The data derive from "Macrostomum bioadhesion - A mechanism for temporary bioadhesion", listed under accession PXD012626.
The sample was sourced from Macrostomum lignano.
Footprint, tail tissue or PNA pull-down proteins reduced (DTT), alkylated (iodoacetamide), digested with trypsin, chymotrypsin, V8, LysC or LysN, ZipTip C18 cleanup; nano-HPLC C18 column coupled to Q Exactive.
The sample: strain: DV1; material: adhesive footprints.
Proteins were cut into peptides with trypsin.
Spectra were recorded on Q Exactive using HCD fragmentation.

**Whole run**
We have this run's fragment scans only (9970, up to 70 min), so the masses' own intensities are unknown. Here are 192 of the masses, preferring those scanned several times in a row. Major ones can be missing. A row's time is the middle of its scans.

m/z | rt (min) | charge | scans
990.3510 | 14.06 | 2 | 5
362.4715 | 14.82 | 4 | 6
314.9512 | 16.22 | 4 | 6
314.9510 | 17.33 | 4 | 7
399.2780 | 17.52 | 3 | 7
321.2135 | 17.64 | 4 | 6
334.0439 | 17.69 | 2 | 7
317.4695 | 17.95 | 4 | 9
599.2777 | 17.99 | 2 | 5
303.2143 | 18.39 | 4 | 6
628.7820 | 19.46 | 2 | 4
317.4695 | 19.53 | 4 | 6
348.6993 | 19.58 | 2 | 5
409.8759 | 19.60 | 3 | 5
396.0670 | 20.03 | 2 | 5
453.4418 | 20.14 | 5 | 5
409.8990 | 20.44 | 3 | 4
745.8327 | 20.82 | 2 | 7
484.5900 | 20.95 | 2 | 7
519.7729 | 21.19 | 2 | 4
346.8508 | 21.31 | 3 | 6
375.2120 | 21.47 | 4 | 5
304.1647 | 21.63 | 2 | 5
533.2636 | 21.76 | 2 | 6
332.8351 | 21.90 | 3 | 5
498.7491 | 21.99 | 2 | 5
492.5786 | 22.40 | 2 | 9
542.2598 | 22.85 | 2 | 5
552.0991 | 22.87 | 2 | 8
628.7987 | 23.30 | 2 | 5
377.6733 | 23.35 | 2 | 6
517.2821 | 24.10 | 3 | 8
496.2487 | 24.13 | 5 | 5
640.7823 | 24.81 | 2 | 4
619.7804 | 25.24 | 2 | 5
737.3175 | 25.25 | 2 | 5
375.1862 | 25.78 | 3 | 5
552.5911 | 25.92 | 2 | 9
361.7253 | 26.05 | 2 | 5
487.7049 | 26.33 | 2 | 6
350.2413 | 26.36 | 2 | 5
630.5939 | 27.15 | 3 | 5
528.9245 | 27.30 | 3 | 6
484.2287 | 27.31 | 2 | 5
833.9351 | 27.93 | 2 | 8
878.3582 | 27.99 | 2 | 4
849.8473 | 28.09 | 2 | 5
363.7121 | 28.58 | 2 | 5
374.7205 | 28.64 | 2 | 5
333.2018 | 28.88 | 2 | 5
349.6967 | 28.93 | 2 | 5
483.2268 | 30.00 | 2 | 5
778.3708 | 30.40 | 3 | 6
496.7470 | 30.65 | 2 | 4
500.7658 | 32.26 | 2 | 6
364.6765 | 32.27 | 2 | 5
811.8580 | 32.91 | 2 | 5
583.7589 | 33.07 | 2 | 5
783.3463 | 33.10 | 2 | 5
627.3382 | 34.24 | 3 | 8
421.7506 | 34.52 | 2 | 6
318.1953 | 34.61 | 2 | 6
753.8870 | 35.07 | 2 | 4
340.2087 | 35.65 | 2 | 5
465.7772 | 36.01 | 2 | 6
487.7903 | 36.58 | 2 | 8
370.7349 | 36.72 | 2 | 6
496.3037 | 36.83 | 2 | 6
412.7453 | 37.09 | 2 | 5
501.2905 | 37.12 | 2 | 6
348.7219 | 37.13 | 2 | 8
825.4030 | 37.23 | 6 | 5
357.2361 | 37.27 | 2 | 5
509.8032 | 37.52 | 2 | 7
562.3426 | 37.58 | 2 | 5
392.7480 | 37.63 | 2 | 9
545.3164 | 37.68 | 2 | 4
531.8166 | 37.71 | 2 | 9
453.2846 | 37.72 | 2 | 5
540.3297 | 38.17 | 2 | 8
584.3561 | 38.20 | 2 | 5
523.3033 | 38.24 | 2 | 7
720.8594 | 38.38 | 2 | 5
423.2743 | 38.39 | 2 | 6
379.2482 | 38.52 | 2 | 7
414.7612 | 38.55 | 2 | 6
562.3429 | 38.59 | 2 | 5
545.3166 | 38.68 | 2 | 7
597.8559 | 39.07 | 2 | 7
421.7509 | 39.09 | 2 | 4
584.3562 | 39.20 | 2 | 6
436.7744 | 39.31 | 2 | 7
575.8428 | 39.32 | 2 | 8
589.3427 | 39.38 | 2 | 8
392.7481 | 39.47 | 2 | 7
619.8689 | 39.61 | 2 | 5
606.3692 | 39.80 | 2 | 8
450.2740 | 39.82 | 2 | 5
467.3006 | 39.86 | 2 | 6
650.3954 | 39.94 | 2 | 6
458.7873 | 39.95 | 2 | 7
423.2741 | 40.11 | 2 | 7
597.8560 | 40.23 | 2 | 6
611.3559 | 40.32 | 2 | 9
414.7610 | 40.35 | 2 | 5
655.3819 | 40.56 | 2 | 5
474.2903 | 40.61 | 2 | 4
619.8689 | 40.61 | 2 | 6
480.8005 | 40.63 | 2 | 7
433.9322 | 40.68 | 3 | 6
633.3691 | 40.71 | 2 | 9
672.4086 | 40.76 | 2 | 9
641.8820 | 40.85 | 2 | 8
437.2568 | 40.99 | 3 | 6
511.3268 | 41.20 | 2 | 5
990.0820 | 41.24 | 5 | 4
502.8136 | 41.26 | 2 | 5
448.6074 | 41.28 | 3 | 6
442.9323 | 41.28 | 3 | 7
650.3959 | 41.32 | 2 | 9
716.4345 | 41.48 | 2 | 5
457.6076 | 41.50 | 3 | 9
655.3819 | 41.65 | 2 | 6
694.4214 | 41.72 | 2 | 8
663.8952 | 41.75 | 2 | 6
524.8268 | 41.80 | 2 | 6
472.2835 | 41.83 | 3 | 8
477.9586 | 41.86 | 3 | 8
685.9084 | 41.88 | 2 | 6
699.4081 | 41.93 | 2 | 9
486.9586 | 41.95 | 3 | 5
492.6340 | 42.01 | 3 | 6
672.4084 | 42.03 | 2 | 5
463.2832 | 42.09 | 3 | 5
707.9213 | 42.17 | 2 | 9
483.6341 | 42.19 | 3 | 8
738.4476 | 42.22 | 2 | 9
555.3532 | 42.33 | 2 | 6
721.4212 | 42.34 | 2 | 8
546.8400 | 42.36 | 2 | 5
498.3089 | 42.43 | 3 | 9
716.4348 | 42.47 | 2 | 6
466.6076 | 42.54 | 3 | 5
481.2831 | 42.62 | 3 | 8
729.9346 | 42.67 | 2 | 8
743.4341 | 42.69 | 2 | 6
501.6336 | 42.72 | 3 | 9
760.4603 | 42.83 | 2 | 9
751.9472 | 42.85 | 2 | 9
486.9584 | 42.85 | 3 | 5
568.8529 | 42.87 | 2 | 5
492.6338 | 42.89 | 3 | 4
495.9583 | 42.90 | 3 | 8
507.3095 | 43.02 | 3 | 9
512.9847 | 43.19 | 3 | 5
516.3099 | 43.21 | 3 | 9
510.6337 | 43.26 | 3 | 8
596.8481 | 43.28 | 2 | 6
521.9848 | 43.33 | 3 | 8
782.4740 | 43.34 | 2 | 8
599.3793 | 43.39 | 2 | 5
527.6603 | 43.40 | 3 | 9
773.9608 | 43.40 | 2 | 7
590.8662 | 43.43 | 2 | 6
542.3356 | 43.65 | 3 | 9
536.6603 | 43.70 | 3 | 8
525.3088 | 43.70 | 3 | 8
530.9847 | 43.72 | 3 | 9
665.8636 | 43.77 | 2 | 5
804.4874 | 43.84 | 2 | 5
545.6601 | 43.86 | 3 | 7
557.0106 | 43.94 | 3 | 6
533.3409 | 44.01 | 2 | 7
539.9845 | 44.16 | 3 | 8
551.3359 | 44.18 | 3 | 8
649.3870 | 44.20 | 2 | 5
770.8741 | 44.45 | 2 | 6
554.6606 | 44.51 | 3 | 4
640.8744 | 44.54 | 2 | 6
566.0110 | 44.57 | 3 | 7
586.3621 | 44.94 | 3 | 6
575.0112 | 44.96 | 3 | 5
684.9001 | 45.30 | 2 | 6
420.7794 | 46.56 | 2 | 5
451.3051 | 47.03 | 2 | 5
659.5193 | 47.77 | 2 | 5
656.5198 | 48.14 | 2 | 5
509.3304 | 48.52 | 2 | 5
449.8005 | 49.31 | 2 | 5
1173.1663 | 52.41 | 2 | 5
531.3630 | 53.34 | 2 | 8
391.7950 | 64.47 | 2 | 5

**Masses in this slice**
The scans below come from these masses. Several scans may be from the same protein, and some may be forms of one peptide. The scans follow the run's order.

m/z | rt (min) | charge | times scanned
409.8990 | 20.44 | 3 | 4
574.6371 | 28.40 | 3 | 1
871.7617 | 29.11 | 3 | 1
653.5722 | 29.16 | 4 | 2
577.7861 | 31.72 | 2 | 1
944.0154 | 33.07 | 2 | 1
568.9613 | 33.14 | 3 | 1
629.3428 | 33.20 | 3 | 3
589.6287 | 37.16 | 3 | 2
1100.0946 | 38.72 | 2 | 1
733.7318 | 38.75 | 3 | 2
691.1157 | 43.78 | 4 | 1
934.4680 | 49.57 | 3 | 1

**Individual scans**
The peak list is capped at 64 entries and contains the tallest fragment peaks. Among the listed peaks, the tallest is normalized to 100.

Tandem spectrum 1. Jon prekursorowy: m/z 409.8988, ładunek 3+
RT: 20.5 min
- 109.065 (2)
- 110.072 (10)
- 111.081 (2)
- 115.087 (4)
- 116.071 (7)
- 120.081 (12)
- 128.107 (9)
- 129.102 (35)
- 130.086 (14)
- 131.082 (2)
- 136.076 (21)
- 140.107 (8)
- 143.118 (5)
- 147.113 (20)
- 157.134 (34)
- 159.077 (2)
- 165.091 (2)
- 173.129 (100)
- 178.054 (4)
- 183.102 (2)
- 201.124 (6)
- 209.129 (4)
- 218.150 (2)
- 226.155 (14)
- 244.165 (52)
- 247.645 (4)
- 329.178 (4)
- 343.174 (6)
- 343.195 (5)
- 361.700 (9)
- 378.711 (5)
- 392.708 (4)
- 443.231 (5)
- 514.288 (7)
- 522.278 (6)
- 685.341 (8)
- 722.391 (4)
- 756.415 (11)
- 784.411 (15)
Best candidate: SIHRVEYVPK
Confidence: probable, 90%
Marked peaks:
imm H: 110.072
y1-H2O: 129.102
y1-NH3: 130.086
imm Y: 136.076
y1: 147.113
a2: 173.129
b2: 201.124
y2-H2O: 226.155
y2: 244.165
b4++: 247.645
y8+++: 343.195
b6++: 361.700
b7++: 443.231
y8++: 514.288
int. HRVE: 522.278
b6: 722.391

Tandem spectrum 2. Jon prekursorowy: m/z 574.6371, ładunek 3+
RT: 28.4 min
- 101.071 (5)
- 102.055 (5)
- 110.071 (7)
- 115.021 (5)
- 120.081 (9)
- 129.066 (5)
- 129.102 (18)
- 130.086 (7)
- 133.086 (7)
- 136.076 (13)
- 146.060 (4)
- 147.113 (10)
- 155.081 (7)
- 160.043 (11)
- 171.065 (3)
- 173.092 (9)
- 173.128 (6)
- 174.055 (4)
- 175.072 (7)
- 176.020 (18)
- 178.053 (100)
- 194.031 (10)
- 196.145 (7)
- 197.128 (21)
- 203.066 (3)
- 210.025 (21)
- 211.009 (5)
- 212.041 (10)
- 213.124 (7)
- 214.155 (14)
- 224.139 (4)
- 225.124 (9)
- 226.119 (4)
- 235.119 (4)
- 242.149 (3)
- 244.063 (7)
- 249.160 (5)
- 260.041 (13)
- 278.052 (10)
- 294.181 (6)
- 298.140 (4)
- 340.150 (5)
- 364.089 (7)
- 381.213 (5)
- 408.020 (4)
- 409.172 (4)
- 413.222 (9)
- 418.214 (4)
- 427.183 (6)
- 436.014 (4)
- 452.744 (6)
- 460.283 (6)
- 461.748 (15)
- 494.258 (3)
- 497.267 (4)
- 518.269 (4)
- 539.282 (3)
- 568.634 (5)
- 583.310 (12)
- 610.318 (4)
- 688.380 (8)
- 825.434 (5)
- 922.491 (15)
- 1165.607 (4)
Best candidate: QLDSIATAPHGIHSFK
Confidence: confident, 99%
Marked peaks:
a1: 101.071
imm H: 110.071
imm F: 120.081
y1-H2O: 129.102
y1-NH3: 130.086
y1: 147.113
a2: 214.155
b2-H2O: 224.139
b2-NH3: 225.124
b2: 242.149
y2: 294.181
b3-NH3: 340.150
y3: 381.213
y7++: 413.222
b4-NH3: 427.183
y8-H2O++: 452.744
y8++: 461.748
y14+++: 494.258
y9++: 497.267
y4: 518.269
b5-H2O: 539.282
precursor-H2O+++: 568.634
y11++: 583.310
b6-H2O: 610.318
y6: 688.380
y7: 825.434
y8: 922.491
y11: 1165.607

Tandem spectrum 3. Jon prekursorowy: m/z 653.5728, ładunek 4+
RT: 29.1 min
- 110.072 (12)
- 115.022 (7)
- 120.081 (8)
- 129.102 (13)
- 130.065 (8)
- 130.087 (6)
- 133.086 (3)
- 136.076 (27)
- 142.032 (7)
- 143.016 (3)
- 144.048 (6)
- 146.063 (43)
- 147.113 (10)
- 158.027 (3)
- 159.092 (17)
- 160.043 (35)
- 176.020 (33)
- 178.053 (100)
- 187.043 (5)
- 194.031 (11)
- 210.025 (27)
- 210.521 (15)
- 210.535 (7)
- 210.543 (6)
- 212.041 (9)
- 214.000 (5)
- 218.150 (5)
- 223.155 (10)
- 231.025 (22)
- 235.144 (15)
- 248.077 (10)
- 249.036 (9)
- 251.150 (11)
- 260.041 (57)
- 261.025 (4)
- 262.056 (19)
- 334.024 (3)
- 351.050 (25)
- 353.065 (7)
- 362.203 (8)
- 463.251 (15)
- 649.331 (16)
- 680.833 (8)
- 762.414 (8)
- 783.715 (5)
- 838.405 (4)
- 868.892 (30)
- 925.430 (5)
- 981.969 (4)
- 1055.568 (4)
Best candidate: VYTQRVNSRNQC(+57.02)DDILWTGSAK
Confidence: probable, 90%
Marked peaks:
y1-H2O: 129.102
y1-NH3: 130.087
imm Y: 136.076
y1: 147.113
imm W: 159.092
y2: 218.150
a2: 235.144
y4: 362.203
y5: 463.251
y6: 649.331
y7: 762.414
y20+++: 783.715
b14++: 868.892
b15++: 925.430
b16++: 981.969

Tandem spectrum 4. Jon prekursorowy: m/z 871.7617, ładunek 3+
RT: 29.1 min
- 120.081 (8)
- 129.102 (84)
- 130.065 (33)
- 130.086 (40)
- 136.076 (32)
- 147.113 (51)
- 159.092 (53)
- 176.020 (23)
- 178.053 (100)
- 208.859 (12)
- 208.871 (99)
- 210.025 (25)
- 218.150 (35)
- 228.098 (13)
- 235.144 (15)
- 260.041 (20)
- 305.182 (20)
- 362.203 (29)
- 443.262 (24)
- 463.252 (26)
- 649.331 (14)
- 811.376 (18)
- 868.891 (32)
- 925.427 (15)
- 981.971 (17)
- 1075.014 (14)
Best candidate: VYTQRVNSRNQC(+57.02)DDILWTGSAK via the M+2 peak
Confidence: probable, 90%
Marked peaks:
y1-H2O: 129.102
y1-NH3: 130.086
imm Y: 136.076
y1: 147.113
imm W: 159.092
y2: 218.150
a2: 235.144
y3: 305.182
y4: 362.203
y5: 463.252
y6: 649.331
b13++: 811.376
b14++: 868.891
b15++: 925.427
b16++: 981.971
b17++: 1075.014

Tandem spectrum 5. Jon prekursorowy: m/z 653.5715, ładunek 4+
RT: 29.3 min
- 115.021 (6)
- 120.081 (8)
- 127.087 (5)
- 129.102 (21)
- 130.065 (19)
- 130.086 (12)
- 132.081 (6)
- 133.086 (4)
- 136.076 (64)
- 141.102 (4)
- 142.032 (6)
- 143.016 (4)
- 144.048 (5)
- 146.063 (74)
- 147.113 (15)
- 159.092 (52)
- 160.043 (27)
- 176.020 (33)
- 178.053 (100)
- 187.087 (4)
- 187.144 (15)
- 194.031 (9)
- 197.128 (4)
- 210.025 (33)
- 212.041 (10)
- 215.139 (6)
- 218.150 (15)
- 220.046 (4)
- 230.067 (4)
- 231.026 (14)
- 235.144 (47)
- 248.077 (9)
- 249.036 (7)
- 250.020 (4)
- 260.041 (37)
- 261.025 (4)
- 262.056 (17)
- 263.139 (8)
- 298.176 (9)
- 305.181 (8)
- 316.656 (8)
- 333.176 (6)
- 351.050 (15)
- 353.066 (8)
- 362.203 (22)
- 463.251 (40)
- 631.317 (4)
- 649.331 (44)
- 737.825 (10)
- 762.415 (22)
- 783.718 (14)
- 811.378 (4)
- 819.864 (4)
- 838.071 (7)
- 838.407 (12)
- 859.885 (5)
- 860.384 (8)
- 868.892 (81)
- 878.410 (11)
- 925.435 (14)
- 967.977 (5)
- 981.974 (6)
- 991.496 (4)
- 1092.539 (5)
The same precursor as scan 3 and at about the same time. Recurring here: scan 3's b16++, y1, y2, y4, y5, y6, y7 and y20+++.
Best candidate: VYTQRVNSRNQC(+57.02)DDILWTGSAK
Confidence: confident, 99%
Marked peaks:
y1-H2O: 129.102
y1-NH3: 130.086
imm Y: 136.076
y1: 147.113
imm W: 159.092
y2: 218.150
a2: 235.144
b2: 263.139
y3: 305.181
y6-NH3++: 316.656
y4: 362.203
y5: 463.251
b5-NH3: 631.317
y6: 649.331
y7: 762.415
y20+++: 783.718
b13++: 811.378
y21+++: 838.071
y21+++ 13C: 838.407
b14-H2O++: 859.885
b14-NH3++: 860.384
b14++: 868.892
b15++: 925.435
b16++: 981.974

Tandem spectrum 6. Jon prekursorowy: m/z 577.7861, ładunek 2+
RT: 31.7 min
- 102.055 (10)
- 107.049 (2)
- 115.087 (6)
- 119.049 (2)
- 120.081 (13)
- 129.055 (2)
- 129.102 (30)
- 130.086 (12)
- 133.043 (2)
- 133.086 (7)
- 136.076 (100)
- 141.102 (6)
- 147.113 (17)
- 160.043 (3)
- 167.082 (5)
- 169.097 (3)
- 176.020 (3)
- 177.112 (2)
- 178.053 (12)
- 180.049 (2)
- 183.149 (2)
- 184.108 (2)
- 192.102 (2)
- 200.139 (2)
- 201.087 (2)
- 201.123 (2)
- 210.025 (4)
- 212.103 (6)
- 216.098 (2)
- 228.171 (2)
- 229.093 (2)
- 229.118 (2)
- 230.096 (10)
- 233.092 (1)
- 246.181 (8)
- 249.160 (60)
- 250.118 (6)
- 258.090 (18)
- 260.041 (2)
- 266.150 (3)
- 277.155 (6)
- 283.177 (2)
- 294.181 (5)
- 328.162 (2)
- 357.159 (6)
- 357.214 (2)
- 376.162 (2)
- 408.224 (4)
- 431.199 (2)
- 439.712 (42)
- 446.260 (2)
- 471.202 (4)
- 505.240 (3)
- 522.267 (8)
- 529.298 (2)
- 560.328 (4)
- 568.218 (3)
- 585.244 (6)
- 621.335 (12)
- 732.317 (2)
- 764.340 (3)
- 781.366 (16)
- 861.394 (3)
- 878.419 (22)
Best candidate: YLPC(+57.02)VNNFK
Confidence: confident, 99%
Marked peaks:
imm F: 120.081
y1-H2O: 129.102
y1-NH3: 130.086
imm C(cam): 133.043
imm Y: 136.076
y1: 147.113
int. NN: 229.093
int. PC(+57.02)-CO: 230.096
a2: 249.160
int. PC(+57.02): 258.090
b2: 277.155
y2: 294.181
int. VNN: 328.162
int. PC(+57.02)V: 357.159
int. NNF: 376.162
y3: 408.224
y7-NH3++: 431.199
y7++: 439.712
int. PC(+57.02)VN: 471.202
y4-NH3: 505.240
y4: 522.267
int. PC(+57.02)VNN: 585.244
y5: 621.335
int. PC(+57.02)VNNF: 732.317
y6-NH3: 764.340
y6: 781.366
b7: 861.394
y7: 878.419

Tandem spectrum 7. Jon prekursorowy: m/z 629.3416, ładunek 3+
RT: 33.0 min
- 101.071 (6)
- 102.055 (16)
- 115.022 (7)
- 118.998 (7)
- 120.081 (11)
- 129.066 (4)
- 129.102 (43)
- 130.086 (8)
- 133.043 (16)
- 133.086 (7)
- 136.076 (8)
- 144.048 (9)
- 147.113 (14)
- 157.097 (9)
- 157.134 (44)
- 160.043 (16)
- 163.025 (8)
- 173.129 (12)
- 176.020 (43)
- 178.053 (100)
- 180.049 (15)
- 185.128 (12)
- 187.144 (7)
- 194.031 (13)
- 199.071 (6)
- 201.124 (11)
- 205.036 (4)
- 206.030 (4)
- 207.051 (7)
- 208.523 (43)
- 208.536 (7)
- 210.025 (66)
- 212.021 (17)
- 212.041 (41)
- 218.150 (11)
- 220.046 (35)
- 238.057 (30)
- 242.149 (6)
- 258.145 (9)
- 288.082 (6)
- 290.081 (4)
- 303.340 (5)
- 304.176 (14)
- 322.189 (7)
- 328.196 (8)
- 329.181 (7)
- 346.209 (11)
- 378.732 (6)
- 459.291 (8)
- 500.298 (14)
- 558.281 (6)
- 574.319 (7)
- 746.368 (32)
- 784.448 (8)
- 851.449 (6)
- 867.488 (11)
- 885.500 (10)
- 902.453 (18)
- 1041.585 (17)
Best candidate: ALGC(+57.02)RIITVGVGDDIQAK
Confidence: confident, 99%
Marked peaks:
imm Q: 101.071
y1-H2O: 129.102
y1-NH3: 130.086
imm C(cam): 133.043
y1: 147.113
a2: 157.134
b2: 185.128
y2-NH3: 201.124
y2: 218.150
b3: 242.149
int. TVG: 258.145
int. GDD: 288.082
y3-H2O: 328.196
y3-NH3: 329.181
y3: 346.209
y4: 459.291
b5: 558.281
y5: 574.319
y7: 746.368
b7: 784.448
y16++: 851.449
b8-H2O: 867.488
b8: 885.500
y9: 902.453
b10: 1041.585

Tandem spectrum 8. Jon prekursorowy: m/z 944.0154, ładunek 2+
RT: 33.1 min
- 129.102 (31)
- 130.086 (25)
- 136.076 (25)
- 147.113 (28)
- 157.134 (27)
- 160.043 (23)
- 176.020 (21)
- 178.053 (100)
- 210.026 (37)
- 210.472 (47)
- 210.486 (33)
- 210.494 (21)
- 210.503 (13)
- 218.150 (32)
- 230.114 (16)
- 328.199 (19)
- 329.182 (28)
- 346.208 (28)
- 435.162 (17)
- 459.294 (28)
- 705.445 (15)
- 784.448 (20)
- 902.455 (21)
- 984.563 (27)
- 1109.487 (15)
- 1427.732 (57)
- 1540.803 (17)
Best candidate: ALGC(+57.02)RIITVGVGDDIQAK via the M+1 peak
Confidence: probable, 90%
Marked peaks:
y1-H2O: 129.102
y1-NH3: 130.086
y1: 147.113
a2: 157.134
y2: 218.150
y3-H2O: 328.199
y3-NH3: 329.182
y3: 346.208
y4: 459.294
b7: 784.448
y9: 902.455
b9: 984.563
b14: 1427.732
b15: 1540.803

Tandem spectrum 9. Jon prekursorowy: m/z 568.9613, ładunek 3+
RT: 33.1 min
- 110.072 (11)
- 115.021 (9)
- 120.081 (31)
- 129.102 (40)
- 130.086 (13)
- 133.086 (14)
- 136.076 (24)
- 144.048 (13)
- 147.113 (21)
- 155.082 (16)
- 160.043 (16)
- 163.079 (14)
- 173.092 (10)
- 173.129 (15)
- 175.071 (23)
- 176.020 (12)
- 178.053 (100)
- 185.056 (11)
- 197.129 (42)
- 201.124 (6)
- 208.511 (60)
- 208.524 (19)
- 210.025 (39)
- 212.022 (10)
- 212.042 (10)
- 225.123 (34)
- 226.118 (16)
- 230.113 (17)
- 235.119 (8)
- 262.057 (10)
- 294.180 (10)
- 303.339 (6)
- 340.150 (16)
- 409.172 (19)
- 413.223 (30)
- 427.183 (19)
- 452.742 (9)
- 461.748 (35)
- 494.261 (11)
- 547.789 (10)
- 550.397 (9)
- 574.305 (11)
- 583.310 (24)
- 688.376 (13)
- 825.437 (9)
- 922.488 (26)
Relative to scan 2, the neutral mass is about 17.03 Da lighter. Shared peaks include that scan's y1, y2, y6, y7, y7++, y8, y8++ and y11++. Moved by the same mass: scan 2's b2 to 225.123.
Best candidate: (-17.03)-QLDSIATAPHGIHSFK
Confidence: confident, 99%
Marked peaks:
imm H: 110.072
imm F: 120.081
y1-H2O: 129.102
y1-NH3: 130.086
y1: 147.113
int. AT-H2O: 155.082
int. AT: 173.092
int. SI-CO: 173.129
a2: 197.129
int. SI: 201.124
b2: 225.123
int. PH: 235.119
y2: 294.180
b3: 340.150
b4-H2O: 409.172
y7++: 413.223
b4: 427.183
y8-H2O++: 452.742
y8++: 461.748
y10++: 547.789
y11-H2O++: 574.305
y11++: 583.310
y6: 688.376
y7: 825.437
y8: 922.488

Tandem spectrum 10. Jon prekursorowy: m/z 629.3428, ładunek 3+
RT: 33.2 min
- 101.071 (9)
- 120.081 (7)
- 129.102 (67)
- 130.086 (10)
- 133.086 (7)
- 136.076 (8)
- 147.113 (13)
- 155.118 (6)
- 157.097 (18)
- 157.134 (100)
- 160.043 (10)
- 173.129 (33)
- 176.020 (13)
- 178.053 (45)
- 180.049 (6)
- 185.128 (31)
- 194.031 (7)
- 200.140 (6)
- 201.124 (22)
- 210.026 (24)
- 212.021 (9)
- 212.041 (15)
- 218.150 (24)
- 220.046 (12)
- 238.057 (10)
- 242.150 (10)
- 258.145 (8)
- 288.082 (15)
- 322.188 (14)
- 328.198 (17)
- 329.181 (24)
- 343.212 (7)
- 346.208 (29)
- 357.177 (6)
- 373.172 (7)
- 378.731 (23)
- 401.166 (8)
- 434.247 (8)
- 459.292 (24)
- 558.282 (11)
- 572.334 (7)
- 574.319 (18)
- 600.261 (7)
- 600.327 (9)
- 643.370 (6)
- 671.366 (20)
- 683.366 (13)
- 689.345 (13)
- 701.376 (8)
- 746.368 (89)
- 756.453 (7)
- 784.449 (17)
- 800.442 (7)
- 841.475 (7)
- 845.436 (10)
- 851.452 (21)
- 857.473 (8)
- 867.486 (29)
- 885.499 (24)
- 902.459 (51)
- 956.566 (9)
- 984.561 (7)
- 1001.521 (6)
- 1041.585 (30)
Same precursor as scan 7 and at about the same time. The peaks in common include that scan's y1, y2, y3, y4, y5, y7, y9 and y16++.
Best candidate: ALGC(+57.02)RIITVGVGDDIQAK
Confidence: confident, 99%
Marked peaks:
imm Q: 101.071
y1-H2O: 129.102
y1-NH3: 130.086
y1: 147.113
int. VG: 157.097
a2: 157.134
b2: 185.128
y2-H2O: 200.140
y2-NH3: 201.124
y2: 218.150
b3: 242.150
int. TVG: 258.145
int. GDD: 288.082
y3-H2O: 328.198
y3-NH3: 329.181
y3: 346.208
int. DIQ: 357.177
int. GDDI: 401.166
b8-H2O++: 434.247
y4: 459.292
b5: 558.282
y5: 574.319
a6: 643.370
b6: 671.366
y6: 689.345
y7: 746.368
a7: 756.453
b7: 784.449
y8: 845.436
y16++: 851.452
b8-H2O: 867.486
b8: 885.499
y9: 902.459
a9: 956.566
b9: 984.561
y10: 1001.521
b10: 1041.585

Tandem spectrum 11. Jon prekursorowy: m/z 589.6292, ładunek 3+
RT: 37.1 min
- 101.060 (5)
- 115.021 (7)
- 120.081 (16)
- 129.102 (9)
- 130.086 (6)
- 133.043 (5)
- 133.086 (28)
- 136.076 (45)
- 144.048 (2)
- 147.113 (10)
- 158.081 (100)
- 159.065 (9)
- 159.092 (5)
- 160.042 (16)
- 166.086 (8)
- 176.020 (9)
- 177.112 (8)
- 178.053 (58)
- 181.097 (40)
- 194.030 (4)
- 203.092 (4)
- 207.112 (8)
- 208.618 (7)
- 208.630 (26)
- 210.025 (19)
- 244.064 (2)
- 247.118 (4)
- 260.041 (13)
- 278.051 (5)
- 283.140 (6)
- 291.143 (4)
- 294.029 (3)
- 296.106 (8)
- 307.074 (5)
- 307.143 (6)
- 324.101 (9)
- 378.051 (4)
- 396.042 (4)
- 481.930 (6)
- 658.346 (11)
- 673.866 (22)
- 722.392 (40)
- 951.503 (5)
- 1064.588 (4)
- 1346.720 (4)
Best candidate: YC(+57.02)PPGQILFRDIC(+57.02)K
Confidence: probable, 90%
Marked peaks:
imm F: 120.081
y1-H2O: 129.102
y1-NH3: 130.086
imm C(cam): 133.043
imm Y: 136.076
y1: 147.113
int. PGQ: 283.140
a2: 296.106
y2: 307.143
b2: 324.101
y12+++: 481.930
y11++: 673.866
y12++: 722.392
y7: 951.503
y8: 1064.588
y11: 1346.720

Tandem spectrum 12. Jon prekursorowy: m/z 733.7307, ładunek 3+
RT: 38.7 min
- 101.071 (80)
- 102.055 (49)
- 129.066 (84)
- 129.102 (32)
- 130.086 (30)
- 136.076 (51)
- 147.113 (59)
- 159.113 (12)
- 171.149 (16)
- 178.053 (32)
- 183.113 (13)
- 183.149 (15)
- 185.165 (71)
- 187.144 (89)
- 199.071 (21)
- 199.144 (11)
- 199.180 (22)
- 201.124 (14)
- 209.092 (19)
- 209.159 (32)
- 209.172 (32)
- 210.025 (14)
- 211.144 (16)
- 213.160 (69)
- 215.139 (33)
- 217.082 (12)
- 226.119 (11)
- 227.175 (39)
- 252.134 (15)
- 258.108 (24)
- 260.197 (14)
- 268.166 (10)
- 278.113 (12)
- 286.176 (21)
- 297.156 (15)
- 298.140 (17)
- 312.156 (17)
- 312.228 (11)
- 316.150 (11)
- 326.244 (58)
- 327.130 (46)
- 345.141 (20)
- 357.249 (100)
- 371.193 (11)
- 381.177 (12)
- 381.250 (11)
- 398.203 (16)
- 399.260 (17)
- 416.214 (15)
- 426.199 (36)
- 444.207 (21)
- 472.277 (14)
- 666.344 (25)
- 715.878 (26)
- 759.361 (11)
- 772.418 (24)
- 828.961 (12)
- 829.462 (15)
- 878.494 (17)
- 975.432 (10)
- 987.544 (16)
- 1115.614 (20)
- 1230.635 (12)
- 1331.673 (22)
Best candidate: GAESVVILVTDGASNSKVDPIK
Confidence: confident, 99%
Marked peaks:
a2: 101.071
imm E: 102.055
b2: 129.066
y1-H2O: 129.102
y1-NH3: 130.086
y1: 147.113
int. VV-CO: 171.149
int. VT-H2O: 183.113
int. PI-CO: 183.149
int. VI-CO: 185.165
int. ES-H2O: 199.071
int. VV: 199.144
int. IL-CO: 199.180
int. VT: 201.124
int. PI: 211.144
int. VI: 213.160
int. ES: 217.082
int. IL: 227.175
b3: 258.108
y2: 260.197
y5++: 286.176
int. ESV-H2O: 298.140
int. VDP: 312.156
int. VVI: 312.228
int. ESV: 316.150
int. VIL: 326.244
b4-H2O: 327.130
b4: 345.141
y3: 357.249
int. SVVI: 399.260
a5: 416.214
b5-H2O: 426.199
b5: 444.207
y4: 472.277
y13++: 666.344
y14++: 715.878
y15++: 772.418
y16++: 828.961
y16++ 13C: 829.462
y17++: 878.494
y9: 987.544
y11: 1115.614
y12: 1230.635
y13: 1331.673

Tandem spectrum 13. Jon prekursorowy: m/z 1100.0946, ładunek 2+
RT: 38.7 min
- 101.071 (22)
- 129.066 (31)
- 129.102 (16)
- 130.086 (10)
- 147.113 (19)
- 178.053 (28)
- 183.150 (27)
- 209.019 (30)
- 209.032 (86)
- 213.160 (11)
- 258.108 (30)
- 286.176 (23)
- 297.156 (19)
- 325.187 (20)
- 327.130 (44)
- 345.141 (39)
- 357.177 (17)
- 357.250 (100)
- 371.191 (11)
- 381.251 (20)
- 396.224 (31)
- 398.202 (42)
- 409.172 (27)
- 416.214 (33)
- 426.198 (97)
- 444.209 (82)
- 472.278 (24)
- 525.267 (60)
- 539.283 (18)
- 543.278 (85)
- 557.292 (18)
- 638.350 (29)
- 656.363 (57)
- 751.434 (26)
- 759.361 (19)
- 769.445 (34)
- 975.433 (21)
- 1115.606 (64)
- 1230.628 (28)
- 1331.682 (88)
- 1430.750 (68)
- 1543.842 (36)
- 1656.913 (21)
The same neutral mass as scan 12, at another charge and at about the same time. Shared peaks include scan 12's b4, b5, y1, y3, y4, y11, y12 and y13.
Best candidate: GAESVVILVTDGASNSKVDPIK
Confidence: confident, 99%
Marked peaks:
a2: 101.071
b2: 129.066
y1-H2O: 129.102
y1-NH3: 130.086
y1: 147.113
int. VI: 213.160
b3: 258.108
int. SVV: 286.176
b4-H2O: 327.130
b4: 345.141
y3: 357.250
a5: 416.214
b5-H2O: 426.198
b5: 444.209
y4: 472.278
b6-H2O: 525.267
b6: 543.278
b7-H2O: 638.350
b7: 656.363
b8-H2O: 751.434
b8: 769.445
y11: 1115.606
y12: 1230.628
y13: 1331.682
y14: 1430.750
y15: 1543.842
y16: 1656.913

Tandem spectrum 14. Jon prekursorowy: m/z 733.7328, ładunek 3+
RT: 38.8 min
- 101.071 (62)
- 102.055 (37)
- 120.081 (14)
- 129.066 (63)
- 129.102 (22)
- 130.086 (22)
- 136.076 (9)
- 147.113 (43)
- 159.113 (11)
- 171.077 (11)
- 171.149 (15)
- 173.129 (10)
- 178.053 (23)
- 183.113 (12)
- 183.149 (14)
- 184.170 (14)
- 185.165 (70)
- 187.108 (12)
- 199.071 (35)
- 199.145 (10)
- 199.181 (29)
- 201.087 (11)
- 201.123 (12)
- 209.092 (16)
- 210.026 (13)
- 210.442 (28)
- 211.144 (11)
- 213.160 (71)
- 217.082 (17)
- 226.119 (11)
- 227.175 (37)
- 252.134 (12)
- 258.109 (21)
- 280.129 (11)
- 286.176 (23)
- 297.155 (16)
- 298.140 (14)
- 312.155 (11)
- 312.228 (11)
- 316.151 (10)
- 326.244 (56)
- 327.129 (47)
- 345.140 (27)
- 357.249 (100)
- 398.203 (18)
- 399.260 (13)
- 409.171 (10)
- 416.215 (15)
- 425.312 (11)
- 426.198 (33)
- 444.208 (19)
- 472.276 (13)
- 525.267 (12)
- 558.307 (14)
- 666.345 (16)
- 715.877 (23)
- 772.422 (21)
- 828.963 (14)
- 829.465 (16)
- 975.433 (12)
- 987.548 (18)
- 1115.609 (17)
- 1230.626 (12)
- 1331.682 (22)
The same neutral mass as scan 13, at another charge and at about the same time. The peaks in common include scan 13's b4, b5, y1, y3, y4, y11, y12 and y13.
Best candidate: GAESVVILVTDGASNSKVDPIK
Confidence: confident, 99%
Marked peaks:
a2: 101.071
imm E: 102.055
b2: 129.066
y1-H2O: 129.102
y1-NH3: 130.086
y1: 147.113
int. SV-CO: 159.113
int. VV-CO: 171.149
int. VT-CO: 173.129
int. VT-H2O: 183.113
int. PI-CO: 183.149
int. VI-CO: 185.165
int. SV: 187.108
int. ES-H2O: 199.071
int. VV: 199.145
int. IL-CO: 199.181
int. AE: 201.087
int. VT: 201.123
int. PI: 211.144
int. VI: 213.160
int. ES: 217.082
int. IL: 227.175
b3: 258.109
y5++: 286.176
int. ESV-H2O: 298.140
int. VDP: 312.155
int. VVI: 312.228
int. ESV: 316.151
int. VIL: 326.244
b4-H2O: 327.129
b4: 345.140
y3: 357.249
int. SVVI: 399.260
a5: 416.215
int. VVIL: 425.312
b5-H2O: 426.198
b5: 444.208
y4: 472.276
b6-H2O: 525.267
y11++: 558.307
y13++: 666.345
y14++: 715.877
y15++: 772.422
y16++: 828.963
y16++ 13C: 829.465
y9: 987.548
y11: 1115.609
y12: 1230.626
y13: 1331.682

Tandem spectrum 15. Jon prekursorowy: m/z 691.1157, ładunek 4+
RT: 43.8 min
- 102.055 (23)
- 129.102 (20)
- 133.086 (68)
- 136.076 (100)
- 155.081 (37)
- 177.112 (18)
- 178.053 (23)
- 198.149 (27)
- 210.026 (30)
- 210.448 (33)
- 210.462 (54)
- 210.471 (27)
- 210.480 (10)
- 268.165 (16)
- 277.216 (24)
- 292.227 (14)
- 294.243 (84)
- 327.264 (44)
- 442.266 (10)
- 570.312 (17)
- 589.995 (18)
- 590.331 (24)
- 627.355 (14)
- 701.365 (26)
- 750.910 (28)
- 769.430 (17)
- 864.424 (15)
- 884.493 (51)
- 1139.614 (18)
Best candidate: KIEAMQYEPGLTFLGEALHEVRTK via the M+1 peak
Confidence: probable, 90%
Marked peaks:
imm E: 102.055
y1-H2O: 129.102
imm Y: 136.076
b3-H2O++: 177.112
int. PGL: 268.165
b4: 442.266
y10++: 570.312
y16+++: 589.995
y16+++ 13C: 590.331
b6: 701.365
y13++: 750.910
y6: 769.430
b7: 864.424
y16++: 884.493
y10: 1139.614

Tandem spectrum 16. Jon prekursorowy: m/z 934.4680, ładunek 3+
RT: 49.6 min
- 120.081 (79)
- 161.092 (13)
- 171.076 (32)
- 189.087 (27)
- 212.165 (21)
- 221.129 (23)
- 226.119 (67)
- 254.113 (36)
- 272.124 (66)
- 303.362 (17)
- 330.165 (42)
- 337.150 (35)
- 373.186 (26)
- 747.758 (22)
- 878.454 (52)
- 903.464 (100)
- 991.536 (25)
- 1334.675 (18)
Best candidate: TSTFSELVEPQFVDDIISATC(+57.02)RVGK via the M+2 peak
Confidence: possible, 60%
Marked peaks:
imm F: 120.081
a2: 161.092
b2-H2O: 171.076
b2: 189.087
int. PQ: 226.119
b3-H2O: 272.124
int. SEL: 330.165
int. PQF: 373.186
y8: 878.454
y16++: 903.464
y9: 991.536
y12: 1334.675

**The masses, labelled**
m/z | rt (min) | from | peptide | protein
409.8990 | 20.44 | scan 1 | SIHRVEYVPK | VWFA domain-containing protein (A0A267FF17)
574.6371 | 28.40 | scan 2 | QLDSIATAPHGIHSFK | VWFA domain-containing protein (A0A267FF17)
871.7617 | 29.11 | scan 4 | VYTQRVNSRNQC(+57.02)DDILWTGSAK via the M+2 peak | VWFA domain-containing protein (A0A267FF17)
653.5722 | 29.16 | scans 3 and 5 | VYTQRVNSRNQC(+57.02)DDILWTGSAK | VWFA domain-containing protein (A0A267FF17)
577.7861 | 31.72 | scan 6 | YLPC(+57.02)VNNFK | VWFA domain-containing protein (A0A267FF17)
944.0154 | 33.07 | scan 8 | ALGC(+57.02)RIITVGVGDDIQAK via the M+1 peak | VWFA domain-containing protein (A0A267FF17)
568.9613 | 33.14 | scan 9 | (-17.03)-QLDSIATAPHGIHSFK | VWFA domain-containing protein (A0A267FF17)
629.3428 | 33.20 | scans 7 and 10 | ALGC(+57.02)RIITVGVGDDIQAK | VWFA domain-containing protein (A0A267FF17)
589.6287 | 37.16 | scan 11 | YC(+57.02)PPGQILFRDIC(+57.02)K | VWFA domain-containing protein (A0A267FF17)
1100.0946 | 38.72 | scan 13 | GAESVVILVTDGASNSKVDPIK | VWFA domain-containing protein (A0A267FF17)
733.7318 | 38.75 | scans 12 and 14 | GAESVVILVTDGASNSKVDPIK | VWFA domain-containing protein (A0A267FF17)
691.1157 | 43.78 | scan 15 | KIEAMQYEPGLTFLGEALHEVRTK via the M+1 peak | VWFA domain-containing protein (A0A267FF17)
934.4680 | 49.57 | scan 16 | TSTFSELVEPQFVDDIISATC(+57.02)RVGK via the M+2 peak (uncertain) | VWFA domain-containing protein (A0A267FF17), if the peptide is right

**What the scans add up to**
- Scans 1, 2, 3, 4, 5, 6, 7, 8, 9, 10, 11, 12, 13, 14 and 15: 8 peptides of VWFA domain-containing protein (BOX15_Mlig011403g2, A0A267FF17). These scans cover residues 399-412, 600-623, 738-747, 864-872, 920-941, 1057-1078 and 1085-1118 of its 1513 residues. Scan 16 may belong here too.